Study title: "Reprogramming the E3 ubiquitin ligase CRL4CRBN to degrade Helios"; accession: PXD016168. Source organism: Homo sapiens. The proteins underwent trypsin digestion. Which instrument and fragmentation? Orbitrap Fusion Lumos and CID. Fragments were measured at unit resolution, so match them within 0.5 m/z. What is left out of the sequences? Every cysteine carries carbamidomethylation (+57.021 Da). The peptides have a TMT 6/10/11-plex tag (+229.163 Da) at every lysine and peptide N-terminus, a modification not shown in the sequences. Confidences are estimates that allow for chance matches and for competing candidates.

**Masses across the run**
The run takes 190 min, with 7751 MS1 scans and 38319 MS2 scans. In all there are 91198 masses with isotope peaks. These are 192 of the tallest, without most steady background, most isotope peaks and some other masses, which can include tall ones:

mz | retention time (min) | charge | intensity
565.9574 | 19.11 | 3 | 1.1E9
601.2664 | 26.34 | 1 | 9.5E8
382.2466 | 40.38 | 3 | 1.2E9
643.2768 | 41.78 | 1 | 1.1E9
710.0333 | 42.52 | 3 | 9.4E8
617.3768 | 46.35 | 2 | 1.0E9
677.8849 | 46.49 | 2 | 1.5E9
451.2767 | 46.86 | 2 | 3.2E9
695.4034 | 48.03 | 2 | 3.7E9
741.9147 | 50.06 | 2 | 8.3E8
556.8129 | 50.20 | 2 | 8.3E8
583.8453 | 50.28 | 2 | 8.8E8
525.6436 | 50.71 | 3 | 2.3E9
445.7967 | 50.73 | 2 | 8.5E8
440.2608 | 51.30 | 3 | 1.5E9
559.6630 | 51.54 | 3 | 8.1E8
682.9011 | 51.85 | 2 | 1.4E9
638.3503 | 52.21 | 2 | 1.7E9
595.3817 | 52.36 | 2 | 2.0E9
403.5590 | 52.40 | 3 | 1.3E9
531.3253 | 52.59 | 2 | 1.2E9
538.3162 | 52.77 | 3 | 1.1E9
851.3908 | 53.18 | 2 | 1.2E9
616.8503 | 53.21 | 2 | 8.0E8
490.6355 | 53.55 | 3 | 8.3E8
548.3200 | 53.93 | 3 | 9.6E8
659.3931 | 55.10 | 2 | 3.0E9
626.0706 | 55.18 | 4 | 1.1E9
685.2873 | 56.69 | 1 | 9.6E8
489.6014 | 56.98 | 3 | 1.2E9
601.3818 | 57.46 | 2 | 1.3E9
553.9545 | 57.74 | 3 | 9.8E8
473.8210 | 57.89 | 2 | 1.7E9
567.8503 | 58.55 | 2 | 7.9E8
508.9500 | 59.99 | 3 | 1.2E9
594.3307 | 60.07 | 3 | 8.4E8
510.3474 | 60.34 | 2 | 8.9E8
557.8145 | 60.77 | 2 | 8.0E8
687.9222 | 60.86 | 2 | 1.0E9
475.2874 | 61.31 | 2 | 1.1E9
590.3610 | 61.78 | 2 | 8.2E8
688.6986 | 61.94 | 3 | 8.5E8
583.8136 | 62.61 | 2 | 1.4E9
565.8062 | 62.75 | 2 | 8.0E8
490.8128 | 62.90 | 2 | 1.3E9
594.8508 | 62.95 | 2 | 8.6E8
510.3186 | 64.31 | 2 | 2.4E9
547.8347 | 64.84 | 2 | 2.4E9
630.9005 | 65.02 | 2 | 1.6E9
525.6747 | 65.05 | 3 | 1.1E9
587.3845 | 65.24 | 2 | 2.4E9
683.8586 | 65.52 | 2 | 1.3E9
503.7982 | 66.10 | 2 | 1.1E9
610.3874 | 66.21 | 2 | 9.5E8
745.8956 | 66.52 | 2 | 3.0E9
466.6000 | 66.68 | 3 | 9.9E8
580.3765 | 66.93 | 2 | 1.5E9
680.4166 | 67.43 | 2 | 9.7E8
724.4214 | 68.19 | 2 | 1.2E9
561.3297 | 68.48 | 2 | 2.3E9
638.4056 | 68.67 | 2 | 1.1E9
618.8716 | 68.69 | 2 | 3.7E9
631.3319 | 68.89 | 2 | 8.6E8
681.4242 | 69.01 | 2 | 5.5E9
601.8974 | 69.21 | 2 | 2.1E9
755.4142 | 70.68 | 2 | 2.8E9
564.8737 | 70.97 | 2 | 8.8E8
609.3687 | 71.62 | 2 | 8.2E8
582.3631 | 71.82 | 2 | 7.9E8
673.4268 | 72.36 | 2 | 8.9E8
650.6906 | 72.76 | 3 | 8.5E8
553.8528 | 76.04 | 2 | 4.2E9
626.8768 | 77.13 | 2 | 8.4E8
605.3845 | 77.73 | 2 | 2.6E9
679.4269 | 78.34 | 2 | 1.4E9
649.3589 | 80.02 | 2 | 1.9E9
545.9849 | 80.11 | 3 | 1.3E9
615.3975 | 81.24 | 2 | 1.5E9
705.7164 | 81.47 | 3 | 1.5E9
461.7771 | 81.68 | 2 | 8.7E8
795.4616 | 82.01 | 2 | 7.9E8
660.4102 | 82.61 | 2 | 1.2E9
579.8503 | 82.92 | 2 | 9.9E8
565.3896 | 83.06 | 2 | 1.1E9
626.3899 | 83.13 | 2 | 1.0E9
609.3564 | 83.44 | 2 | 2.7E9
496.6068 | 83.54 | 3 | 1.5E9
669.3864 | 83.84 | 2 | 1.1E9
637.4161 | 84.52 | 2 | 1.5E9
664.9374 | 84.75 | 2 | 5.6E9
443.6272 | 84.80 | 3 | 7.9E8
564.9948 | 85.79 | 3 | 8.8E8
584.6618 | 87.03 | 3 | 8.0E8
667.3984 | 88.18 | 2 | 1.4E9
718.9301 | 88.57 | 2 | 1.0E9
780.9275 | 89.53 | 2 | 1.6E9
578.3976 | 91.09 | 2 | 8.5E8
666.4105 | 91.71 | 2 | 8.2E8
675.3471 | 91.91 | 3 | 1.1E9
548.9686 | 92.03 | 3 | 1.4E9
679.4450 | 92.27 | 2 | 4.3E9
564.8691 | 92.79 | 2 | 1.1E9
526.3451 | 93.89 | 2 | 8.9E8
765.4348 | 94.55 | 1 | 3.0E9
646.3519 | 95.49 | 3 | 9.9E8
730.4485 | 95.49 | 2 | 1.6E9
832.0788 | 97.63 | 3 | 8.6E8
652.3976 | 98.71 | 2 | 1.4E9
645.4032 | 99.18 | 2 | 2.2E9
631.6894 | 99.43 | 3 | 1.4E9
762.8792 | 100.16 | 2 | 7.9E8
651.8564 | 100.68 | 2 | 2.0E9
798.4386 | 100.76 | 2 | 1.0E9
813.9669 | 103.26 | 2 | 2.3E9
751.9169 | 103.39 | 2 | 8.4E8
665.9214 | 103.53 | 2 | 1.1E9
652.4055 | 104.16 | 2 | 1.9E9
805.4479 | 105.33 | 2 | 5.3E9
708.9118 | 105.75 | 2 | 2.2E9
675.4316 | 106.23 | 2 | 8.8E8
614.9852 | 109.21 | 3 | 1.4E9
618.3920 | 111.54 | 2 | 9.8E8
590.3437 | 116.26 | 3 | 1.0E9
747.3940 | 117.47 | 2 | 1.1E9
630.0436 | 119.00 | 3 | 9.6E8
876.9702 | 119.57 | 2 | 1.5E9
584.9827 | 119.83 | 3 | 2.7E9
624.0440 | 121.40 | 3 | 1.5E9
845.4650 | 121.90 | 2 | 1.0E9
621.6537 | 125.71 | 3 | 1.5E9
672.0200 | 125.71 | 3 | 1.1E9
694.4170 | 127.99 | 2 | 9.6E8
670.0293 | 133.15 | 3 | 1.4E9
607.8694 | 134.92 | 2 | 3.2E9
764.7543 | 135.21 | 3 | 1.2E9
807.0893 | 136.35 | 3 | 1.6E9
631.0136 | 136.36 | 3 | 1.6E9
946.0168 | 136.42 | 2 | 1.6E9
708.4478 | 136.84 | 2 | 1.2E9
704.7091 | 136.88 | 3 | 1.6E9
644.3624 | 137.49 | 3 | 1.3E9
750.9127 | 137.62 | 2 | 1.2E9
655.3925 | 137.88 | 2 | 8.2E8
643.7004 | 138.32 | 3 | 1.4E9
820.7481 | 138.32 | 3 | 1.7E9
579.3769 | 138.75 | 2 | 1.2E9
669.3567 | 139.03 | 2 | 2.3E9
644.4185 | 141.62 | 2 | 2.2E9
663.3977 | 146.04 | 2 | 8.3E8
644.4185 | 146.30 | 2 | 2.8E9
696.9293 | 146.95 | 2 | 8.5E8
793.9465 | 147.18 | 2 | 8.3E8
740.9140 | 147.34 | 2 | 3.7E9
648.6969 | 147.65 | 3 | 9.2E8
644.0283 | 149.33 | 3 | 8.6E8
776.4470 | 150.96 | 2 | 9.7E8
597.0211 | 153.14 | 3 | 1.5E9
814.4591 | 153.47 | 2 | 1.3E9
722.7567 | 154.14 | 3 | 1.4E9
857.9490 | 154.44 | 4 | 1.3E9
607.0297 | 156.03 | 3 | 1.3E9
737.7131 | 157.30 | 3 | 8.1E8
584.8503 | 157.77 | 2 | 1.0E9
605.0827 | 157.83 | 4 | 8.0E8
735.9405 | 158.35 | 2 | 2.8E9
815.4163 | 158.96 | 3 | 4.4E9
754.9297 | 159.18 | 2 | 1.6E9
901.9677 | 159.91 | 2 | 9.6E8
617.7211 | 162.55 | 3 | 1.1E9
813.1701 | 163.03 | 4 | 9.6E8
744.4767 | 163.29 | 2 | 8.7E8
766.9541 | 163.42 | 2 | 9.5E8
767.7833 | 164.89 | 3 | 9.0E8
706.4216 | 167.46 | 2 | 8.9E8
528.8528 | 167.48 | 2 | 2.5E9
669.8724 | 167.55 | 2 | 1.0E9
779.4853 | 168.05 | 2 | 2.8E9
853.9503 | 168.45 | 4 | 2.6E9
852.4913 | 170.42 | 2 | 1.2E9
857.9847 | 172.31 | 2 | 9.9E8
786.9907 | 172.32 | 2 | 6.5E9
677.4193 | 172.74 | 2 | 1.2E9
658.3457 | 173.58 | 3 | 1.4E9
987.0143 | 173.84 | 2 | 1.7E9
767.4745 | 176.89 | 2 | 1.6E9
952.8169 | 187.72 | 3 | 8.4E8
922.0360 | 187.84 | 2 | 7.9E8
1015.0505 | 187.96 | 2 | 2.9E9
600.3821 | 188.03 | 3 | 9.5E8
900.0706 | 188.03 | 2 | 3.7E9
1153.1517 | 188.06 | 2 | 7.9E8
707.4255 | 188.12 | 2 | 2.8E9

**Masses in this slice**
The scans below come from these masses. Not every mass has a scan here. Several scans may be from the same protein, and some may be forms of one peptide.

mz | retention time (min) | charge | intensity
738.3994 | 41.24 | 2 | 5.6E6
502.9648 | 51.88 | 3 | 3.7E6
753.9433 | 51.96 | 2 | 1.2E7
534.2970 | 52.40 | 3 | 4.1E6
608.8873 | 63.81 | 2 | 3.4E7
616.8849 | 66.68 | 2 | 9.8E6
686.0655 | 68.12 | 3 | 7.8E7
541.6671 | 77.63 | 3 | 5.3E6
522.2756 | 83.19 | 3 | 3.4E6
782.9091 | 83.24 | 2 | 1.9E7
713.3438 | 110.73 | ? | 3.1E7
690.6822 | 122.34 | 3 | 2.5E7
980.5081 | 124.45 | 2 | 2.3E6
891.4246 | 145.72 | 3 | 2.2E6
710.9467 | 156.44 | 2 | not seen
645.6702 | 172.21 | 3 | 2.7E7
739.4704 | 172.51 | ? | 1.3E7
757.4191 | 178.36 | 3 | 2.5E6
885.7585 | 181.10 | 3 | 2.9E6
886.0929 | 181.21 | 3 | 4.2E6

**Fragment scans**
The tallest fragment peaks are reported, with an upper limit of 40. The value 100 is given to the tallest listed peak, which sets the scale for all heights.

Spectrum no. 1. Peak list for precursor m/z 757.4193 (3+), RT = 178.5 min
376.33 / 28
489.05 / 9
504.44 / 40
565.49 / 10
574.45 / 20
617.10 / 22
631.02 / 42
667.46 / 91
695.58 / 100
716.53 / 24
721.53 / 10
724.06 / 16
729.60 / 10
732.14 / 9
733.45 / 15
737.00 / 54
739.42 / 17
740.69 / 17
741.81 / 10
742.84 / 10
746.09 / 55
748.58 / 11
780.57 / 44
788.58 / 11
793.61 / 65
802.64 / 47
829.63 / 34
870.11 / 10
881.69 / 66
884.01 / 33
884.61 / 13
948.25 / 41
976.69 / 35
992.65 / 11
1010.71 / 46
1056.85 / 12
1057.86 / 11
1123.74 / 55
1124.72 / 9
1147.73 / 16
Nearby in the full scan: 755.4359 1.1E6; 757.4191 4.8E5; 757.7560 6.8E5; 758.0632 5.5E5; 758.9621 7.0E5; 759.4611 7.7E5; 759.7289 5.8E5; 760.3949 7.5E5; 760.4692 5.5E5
Assignments:
y1	376.33
b7²⁺	489.05
y2	504.44
y7²⁺	574.45
b9²⁺	631.02
y3	667.46
b10²⁺	695.58
b5	716.53
y9²⁺	721.53
b11-H2O²⁺	737.00
b11²⁺	746.09
y4	780.57
b12-H2O²⁺	793.61
b12²⁺	802.64
b6	829.63
y5	881.69
b13²⁺	884.01
b14²⁺	948.25
b7	976.69
y6-H2O	992.65
y6	1010.71
b8	1123.74
b8 iso1	1124.72
y7	1147.73
Candidate: CIGGVIFFHETLYQK, 99%

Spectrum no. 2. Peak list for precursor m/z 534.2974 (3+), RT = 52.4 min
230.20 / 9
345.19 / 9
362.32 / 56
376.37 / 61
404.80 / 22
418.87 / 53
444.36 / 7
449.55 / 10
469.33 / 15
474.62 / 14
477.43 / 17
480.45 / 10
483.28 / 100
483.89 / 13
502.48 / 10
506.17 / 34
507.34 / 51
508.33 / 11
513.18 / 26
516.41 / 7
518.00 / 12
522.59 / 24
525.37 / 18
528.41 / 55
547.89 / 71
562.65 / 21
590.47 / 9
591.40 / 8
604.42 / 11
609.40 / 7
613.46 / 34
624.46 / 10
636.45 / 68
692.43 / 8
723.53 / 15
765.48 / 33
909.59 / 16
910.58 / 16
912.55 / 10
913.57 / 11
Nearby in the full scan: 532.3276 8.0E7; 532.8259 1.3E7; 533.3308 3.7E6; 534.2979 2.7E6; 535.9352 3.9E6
Assignments:
b4²⁺	362.32
y1	376.37
b5²⁺	418.87
b2	480.45
b6²⁺	483.28
y2	507.34
y2 iso1	508.33
p-H2O³⁺	528.41
b7²⁺	547.89
b8-H2O²⁺	604.42
b3	609.40
b8²⁺	613.46
y3	636.45
b4	723.53
y4	765.48
Candidate: LHENLEEMK, 98%

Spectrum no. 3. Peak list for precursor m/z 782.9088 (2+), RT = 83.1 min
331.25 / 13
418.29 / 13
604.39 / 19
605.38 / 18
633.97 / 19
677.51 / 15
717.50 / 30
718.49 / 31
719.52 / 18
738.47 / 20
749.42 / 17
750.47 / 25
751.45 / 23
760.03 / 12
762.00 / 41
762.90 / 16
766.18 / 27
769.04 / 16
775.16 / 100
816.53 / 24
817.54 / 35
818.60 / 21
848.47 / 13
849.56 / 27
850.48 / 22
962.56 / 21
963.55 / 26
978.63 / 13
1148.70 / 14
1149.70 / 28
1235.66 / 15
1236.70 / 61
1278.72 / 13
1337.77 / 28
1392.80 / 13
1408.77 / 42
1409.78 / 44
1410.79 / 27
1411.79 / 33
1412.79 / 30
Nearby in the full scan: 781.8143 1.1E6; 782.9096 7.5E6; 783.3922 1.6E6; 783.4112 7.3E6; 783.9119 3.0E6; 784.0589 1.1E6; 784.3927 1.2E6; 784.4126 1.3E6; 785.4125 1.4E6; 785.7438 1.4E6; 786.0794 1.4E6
Assignments:
b1	331.25
b2	418.29
b3	604.39
b4	717.50
y7	749.42
b5	816.53
y8	848.47
Candidate: TSWLVCNSVGGR, 90%

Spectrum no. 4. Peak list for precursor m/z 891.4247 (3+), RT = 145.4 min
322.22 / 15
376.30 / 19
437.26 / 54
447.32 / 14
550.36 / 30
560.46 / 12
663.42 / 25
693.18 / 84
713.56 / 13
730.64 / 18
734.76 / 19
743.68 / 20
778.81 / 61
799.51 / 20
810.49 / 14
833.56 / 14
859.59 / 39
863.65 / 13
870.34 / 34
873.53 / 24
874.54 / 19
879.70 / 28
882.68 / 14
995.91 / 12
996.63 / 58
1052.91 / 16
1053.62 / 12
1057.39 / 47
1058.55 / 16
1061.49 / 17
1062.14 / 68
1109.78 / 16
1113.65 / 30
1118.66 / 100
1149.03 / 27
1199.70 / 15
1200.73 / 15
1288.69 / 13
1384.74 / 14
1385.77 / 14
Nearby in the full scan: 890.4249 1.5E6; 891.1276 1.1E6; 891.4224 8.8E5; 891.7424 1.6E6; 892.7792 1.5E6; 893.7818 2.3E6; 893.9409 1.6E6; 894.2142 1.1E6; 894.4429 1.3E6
Assignments:
y2	322.22
y3	437.26
y4	550.36
y5	663.42
b11²⁺	693.18
b4	713.56
b12²⁺	743.68
y6	810.49
y8	1057.39
y8 iso1	1058.55
b17²⁺	1061.49
b9	1199.70
b11	1384.74
b11 iso1	1385.77
Candidate: ELLQNADDANATECSFLIDM[Oxidation]R isolated at M+1, 85%

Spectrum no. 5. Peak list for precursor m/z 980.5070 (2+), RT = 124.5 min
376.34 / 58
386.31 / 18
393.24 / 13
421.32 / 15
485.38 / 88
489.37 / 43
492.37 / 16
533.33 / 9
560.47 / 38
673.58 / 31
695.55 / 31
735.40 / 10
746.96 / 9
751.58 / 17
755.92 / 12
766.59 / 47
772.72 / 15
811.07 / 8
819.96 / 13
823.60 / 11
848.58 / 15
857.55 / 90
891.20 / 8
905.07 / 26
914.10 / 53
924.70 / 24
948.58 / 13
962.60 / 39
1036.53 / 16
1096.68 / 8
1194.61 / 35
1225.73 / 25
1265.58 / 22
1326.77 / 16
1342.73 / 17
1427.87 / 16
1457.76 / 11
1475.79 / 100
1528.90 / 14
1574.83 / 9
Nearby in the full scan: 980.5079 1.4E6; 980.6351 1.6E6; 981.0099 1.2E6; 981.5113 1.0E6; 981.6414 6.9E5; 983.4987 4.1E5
Assignments:
b2	386.31
b3	485.38
y5	533.33
b5	695.55
y7	735.40
b6	766.59
b7	823.60
b8	924.70
y10	1036.53
b10	1096.68
y12	1194.61
b11	1225.73
y13	1265.58
b12	1326.77
b13	1427.87
y15-H2O	1457.76
y15	1475.79
b14	1528.90
y16	1574.83
Candidate: GVVPLAGTDGETTTQGLD, 99%

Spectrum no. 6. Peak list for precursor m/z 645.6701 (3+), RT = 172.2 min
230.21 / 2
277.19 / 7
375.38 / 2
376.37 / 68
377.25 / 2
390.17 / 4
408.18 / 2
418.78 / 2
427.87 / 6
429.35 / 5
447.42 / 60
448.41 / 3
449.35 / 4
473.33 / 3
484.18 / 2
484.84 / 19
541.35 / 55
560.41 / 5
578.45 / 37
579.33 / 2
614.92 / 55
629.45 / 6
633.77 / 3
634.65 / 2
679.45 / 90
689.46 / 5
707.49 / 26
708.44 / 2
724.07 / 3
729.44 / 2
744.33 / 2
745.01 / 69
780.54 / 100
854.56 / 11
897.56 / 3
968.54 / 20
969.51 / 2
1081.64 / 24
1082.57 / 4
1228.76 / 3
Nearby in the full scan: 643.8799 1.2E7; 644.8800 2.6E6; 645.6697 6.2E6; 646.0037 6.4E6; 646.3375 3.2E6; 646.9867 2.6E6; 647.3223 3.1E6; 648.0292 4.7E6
Assignments:
y1	376.37
y1 iso1	377.25
y5²⁺	427.87
y2-H2O	429.35
y2	447.42
y2 iso1	448.41
b7²⁺	449.35
b8²⁺	484.84
b9²⁺	541.35
y3-H2O	560.41
y3	578.45
y3 iso1	579.33
b10²⁺	614.92
b11²⁺	679.45
y4-H2O	689.46
y4	707.49
y4 iso1	708.44
b5	729.44
b12²⁺	745.01
b13²⁺	780.54
y5	854.56
b7	897.56
b8	968.54
b8 iso1	969.51
b9	1081.64
b9 iso1	1082.57
b10	1228.76
Candidate: GPDDDPAALFEMAK, 99%

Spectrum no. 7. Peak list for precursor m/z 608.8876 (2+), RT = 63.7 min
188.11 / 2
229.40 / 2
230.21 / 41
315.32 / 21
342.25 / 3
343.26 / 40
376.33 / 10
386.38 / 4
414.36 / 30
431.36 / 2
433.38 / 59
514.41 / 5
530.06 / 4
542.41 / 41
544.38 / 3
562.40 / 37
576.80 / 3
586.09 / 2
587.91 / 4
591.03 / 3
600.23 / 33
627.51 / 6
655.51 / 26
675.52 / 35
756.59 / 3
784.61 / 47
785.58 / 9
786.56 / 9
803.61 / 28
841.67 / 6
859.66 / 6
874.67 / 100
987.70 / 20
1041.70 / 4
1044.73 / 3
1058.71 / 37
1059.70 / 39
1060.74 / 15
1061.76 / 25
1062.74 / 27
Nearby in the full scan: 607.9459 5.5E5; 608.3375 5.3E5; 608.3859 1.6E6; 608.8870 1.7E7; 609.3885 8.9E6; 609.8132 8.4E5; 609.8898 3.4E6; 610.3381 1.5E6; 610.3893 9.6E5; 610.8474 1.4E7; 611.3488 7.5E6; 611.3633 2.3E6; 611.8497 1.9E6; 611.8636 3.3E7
Assignments:
a1	315.32
b1	343.26
y1	376.33
a2	386.38
b2	414.36
y2	433.38
a3	514.41
b3	542.41
y3-H2O	544.38
y3	562.40
p-H2O²⁺	600.23
a4	627.51
b4	655.51
y4	675.52
a5	756.59
b5	784.61
y5-NH3	786.56
y5	803.61
b6	841.67
y6	874.67
Candidate: IAQLEGK, 99%

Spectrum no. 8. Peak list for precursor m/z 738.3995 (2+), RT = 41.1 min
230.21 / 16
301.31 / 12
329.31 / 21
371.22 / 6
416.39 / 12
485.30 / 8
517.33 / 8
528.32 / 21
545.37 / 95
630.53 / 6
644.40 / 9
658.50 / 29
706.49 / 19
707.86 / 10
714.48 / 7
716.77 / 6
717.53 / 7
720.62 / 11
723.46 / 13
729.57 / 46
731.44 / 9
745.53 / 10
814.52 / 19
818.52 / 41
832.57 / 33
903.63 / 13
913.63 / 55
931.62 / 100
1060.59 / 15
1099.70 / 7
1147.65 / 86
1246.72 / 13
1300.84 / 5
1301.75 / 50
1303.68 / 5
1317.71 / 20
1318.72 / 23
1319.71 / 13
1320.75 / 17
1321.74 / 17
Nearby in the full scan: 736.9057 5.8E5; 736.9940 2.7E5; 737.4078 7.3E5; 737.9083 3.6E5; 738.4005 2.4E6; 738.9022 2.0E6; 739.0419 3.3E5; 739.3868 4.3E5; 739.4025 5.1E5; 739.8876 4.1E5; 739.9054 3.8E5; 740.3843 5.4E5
Assignments:
a1	301.31
b1	329.31
b2	416.39
a3	517.33
y5-NH3	528.32
y5 or b3	545.37
a4	630.53
y6	644.40
b4	658.50
y7-NH3	714.48
a5	717.53
p-H2O²⁺	729.57
y7	731.44
b5	745.53
b6-H2O	814.52
y8	818.52
b6	832.57
a7	903.63
b7-H2O	913.63
y9	931.62
y10	1060.59
b9	1099.70
y11	1147.65
b11	1301.75
Candidate: VSEISSVPASDR, 99%

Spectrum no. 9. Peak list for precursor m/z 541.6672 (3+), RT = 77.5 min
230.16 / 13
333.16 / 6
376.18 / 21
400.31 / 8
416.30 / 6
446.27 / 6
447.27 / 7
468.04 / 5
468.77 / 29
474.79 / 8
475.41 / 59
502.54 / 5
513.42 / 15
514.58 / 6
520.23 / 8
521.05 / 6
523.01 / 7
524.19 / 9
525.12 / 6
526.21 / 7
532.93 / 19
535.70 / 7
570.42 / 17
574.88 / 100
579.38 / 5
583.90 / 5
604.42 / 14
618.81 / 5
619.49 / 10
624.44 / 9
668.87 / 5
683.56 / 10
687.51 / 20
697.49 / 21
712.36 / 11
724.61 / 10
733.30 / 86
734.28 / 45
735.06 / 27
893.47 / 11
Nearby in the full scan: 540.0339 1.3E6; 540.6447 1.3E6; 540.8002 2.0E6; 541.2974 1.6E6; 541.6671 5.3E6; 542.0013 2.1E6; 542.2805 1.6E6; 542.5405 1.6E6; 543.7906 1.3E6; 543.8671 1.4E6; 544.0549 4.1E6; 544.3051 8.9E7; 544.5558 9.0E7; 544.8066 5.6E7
Assignments:
y1	376.18
b1	416.30
b3²⁺	468.77
y2	475.41
y5²⁺	523.01
b5²⁺	574.88
b2	579.38
y6²⁺	604.42
b6²⁺	624.44
y4	687.51
Candidate: WYKPDVK, 99%

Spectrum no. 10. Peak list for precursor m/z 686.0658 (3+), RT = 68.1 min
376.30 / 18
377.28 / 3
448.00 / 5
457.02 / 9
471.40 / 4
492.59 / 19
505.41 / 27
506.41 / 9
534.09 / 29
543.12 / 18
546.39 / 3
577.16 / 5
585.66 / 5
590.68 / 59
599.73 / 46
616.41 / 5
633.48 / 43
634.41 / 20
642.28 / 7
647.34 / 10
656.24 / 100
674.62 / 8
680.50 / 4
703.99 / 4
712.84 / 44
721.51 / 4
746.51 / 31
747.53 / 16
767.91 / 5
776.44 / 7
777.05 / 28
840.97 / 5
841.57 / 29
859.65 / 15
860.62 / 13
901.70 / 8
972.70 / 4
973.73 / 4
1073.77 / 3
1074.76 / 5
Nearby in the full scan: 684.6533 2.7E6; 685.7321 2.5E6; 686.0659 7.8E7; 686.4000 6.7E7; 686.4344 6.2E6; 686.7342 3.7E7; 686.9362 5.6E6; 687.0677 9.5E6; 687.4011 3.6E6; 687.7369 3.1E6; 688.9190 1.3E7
Assignments:
y1 or a2	376.30
b7-H2O²⁺	448.00
b7²⁺	457.02
b8²⁺	492.59
y2	505.41
y2 iso1	506.41
b9-H2O²⁺	534.09
b9²⁺	543.12
b4	546.39
b10-H2O²⁺	590.68
b10²⁺	599.73
y3-NH3	616.41
y3	633.48
y3 iso1	634.41
b11-H2O²⁺ or b11-NH3²⁺	647.34
b11²⁺	656.24
b12²⁺	712.84
y4	746.51
y4 iso1	747.53
b13²⁺	776.44
b14²⁺	840.97
y5	859.65
y6	972.70
y7	1073.77
Candidate: SSAAHTQATLLLQEK, 99%

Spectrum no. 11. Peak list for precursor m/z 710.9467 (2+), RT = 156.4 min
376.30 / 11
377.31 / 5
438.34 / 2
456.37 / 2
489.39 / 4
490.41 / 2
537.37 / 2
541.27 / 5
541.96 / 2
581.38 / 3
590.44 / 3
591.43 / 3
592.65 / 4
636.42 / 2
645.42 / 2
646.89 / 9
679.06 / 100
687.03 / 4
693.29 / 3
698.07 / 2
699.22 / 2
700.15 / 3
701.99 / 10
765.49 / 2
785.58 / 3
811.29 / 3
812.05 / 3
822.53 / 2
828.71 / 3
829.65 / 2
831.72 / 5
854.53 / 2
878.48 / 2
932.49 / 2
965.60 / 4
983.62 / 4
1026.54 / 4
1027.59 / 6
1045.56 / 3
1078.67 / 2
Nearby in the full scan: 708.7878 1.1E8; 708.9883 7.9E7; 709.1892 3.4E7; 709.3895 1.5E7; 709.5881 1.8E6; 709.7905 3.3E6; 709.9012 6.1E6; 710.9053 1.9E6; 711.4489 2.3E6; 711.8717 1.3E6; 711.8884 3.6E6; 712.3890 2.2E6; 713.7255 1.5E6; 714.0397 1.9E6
Assignments:
y1	376.30
b2-H2O	438.34
b2	456.37
y3	636.42
p-H2O²⁺	701.99
y4	765.49
b5	785.58
y5	878.48
y6	965.60
b7-H2O	1027.59
b7	1045.56
y7	1078.67
Candidate: ILSLELM[Oxidation]K, 95%

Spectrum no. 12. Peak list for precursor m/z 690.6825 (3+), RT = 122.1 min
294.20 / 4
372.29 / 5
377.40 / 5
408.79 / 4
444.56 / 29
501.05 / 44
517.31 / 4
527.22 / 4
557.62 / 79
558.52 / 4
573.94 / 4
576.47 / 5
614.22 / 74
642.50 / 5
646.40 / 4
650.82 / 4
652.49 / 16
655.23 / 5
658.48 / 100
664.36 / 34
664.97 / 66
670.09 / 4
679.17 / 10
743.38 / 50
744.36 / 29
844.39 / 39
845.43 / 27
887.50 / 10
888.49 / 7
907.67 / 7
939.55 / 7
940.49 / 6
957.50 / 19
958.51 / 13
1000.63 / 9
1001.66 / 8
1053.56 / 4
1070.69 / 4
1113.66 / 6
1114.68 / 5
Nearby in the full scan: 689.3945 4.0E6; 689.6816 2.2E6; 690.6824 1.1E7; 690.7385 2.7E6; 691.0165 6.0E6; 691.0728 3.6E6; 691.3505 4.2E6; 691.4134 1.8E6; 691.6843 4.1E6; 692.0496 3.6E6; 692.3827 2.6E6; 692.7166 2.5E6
Assignments:
y6²⁺	372.29
b7²⁺	444.56
b8²⁺	501.05
b9²⁺	557.62
b10²⁺	614.22
y5	646.40
b11²⁺	664.36
y6	743.38
y6 iso1	744.36
y7	844.39
y7 iso1	845.43
b7	887.50
b7 iso1	888.49
y8-H2O	939.55
y8	957.50
y8 iso1	958.51
b8	1000.63
y9-NH3	1053.56
y9	1070.69
b9	1113.66
b9 iso1	1114.68
Candidate: AGLCGQALLLTPQDCSH, 90%

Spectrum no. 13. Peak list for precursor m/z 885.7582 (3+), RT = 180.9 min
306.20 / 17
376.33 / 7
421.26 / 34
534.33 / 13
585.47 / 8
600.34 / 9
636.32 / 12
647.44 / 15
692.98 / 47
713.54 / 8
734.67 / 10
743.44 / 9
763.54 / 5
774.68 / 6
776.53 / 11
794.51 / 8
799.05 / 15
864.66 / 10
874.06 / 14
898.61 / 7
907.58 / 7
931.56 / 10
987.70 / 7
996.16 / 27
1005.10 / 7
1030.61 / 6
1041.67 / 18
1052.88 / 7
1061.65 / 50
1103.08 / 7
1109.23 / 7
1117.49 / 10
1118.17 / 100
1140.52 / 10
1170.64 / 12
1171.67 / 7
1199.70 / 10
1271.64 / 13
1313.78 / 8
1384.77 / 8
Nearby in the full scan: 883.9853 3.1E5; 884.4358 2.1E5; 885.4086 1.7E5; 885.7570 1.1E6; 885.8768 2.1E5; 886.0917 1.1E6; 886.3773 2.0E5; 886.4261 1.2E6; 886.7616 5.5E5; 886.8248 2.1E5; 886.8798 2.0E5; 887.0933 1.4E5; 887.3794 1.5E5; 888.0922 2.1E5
Assignments:
y2	306.20
y3	421.26
y4	534.33
b3	585.47
b9²⁺	600.34
y10²⁺	636.32
y5	647.44
b11²⁺	692.98
b4	713.54
b12-H2O²⁺	734.67
b12²⁺	743.44
y6-H2O	776.53
y6	794.51
b13-H2O²⁺	799.05
b6	898.61
b15²⁺	931.56
b16-H2O²⁺	996.16
b16²⁺	1005.10
y8	1041.67
b17²⁺	1061.65
b18-H2O²⁺	1109.23
b18²⁺	1118.17
y9	1170.64
b9	1199.70
y10	1271.64
b10	1313.78
b11	1384.77
Candidate: ELLQNADDANATECSFLIDMR, 99%

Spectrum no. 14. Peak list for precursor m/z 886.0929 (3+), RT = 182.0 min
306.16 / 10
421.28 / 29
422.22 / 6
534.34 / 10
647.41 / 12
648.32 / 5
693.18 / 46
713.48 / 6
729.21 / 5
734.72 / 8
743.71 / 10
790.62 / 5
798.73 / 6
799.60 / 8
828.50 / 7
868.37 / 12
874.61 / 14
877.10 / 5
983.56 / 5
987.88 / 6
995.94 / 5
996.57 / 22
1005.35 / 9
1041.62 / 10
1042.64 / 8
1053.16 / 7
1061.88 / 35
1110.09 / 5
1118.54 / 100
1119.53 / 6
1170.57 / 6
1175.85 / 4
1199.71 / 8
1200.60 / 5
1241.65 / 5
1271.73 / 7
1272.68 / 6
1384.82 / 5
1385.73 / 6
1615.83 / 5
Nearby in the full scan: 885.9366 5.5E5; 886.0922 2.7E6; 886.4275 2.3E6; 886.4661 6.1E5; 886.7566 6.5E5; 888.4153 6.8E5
Compared with scan 13, the neutral mass is about 1.00 Da heavier. Recurring here: that scan's b18²⁺, y2, y3, y4, y5, y8, y9 and y10.
Assignments:
y2	306.16
y3	421.28
y3 iso1	422.22
y4	534.34
y5	647.41
y5 iso1	648.32
b11²⁺	693.18
b4	713.48
b12²⁺	743.71
b13-H2O²⁺	799.60
b5	828.50
b7-H2O or b16-H2O²⁺	996.57
b16²⁺	1005.35
y8	1041.62
y8 iso1	1042.64
b17-H2O²⁺	1053.16
b17²⁺	1061.88
b18²⁺	1118.54
y9	1170.57
b20²⁺	1241.65
y10	1271.73
y10 iso1	1272.68
b11	1385.73
b13	1615.83
Candidate: ELLQN[Deamidated]ADDANATECSFLIDMR, 65%; else ELLQNADDANATECSFLIDMR isolated at M+1, 15%

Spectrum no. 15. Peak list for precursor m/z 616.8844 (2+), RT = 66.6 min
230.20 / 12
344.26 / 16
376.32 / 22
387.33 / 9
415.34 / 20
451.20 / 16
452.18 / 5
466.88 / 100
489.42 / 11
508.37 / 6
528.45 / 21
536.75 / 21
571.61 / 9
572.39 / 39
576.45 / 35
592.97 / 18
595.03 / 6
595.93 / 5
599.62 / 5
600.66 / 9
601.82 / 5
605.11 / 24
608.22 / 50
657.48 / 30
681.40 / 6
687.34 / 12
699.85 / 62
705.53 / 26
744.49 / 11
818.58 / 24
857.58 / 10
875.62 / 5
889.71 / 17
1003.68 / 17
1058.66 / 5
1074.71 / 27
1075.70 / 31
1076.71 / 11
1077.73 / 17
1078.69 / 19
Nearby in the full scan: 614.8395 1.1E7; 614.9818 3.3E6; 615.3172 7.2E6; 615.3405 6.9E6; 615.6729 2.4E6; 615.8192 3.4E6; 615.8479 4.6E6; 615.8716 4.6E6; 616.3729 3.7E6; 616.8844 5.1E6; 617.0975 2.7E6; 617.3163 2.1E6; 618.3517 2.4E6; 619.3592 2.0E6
Assignments:
b1	344.26
y1	376.32
a2	387.33
b2	415.34
y2	489.42
b3	528.45
y3	576.45
p-H2O²⁺	608.22
b4	657.48
y4	705.53
b5	744.49
y5	818.58
b6	857.58
y6	889.71
Candidate: NALESLK, 99%

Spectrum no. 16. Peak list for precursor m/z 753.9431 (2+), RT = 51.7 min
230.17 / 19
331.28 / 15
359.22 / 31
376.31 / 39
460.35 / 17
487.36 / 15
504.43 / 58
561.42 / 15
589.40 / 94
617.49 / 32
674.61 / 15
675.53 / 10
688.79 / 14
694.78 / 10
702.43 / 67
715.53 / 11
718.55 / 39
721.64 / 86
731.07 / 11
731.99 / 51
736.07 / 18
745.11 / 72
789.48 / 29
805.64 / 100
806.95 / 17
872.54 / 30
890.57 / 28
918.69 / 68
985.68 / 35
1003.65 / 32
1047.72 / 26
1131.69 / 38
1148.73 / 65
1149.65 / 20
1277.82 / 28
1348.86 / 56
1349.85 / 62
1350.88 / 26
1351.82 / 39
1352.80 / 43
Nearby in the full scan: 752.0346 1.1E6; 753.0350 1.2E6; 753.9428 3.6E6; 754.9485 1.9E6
Assignments:
a1	331.28
b1	359.22
y1	376.31
b2	460.35
y2-NH3	487.36
y2	504.43
a3	561.42
b3	589.40
y3	617.49
b4	702.43
y4	718.55
p-H2O²⁺	745.11
b5	789.48
y5	805.64
b6-H2O	872.54
b6	890.57
y6	918.69
b7	1003.65
y7	1047.72
b8	1131.69
y8	1148.73
y8 iso1	1149.65
Candidate: ETEISTIQK, 99%

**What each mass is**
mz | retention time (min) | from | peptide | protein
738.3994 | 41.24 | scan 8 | VSEISSVPASDR | SACS
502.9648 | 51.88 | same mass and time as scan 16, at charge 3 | ETEISTIQK | CENPE
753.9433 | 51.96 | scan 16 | ETEISTIQK | CENPE
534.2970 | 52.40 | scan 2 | LHENLEEMK | CENPE
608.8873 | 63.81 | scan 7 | IAQLEGK | HMMR
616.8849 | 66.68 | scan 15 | NALESLK | CENPE
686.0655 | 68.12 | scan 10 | SSAAHTQATLLLQEK | HMMR
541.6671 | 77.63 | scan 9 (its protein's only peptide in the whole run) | WYKPDVK | ABITRAM (rests on one peptide)
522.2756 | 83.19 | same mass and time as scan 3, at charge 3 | TSWLVCNSVGGR | SACS
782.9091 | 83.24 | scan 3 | TSWLVCNSVGGR | SACS
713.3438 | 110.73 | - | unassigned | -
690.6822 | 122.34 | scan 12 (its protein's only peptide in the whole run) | AGLCGQALLLTPQDCSH | ACTMAP (rests on one peptide)
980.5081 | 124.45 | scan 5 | GVVPLAGTDGETTTQGLD | ALDOC
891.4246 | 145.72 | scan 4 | ELLQNADDANATECSFLIDM[Oxidation]R isolated at M+1 | SACS
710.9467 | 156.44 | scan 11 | ILSLELM[Oxidation]K | HMMR
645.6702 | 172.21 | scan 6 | GPDDDPAALFEMAK | SACS
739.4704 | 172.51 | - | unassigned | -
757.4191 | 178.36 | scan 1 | CIGGVIFFHETLYQK | ALDOC
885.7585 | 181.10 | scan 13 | ELLQNADDANATECSFLIDMR | SACS
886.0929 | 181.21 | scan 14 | ELLQN[Deamidated]ADDANATECSFLIDMR (uncertain) | SACS

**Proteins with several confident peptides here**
- Scans 1 and 5: 2 peptides of Fructose-bisphosphate aldolase C (ALDOC, P09972). These scans cover residues 73-87 and 112-129 of its 364 residues.
- Scans 2, 15 and 16: 3 peptides of Centromere-associated protein E (CENPE, Q02224). These scans cover residues 968-974, 1504-1512 and 1877-1885 of its 2701 residues.
- Scans 3, 4, 6, 8, 13 and 14: 4 peptides of Sacsin (SACS, Q9NZJ4). These scans cover residues 390-401, 1480-1500, 1784-1797 and 2710-2721 of its 4579 residues.
- Scans 7, 10 and 11: 3 peptides of Hyaluronan mediated motility receptor (HMMR, O75330). These scans cover residues 165-172, 209-215 and 430-444 of its 724 residues.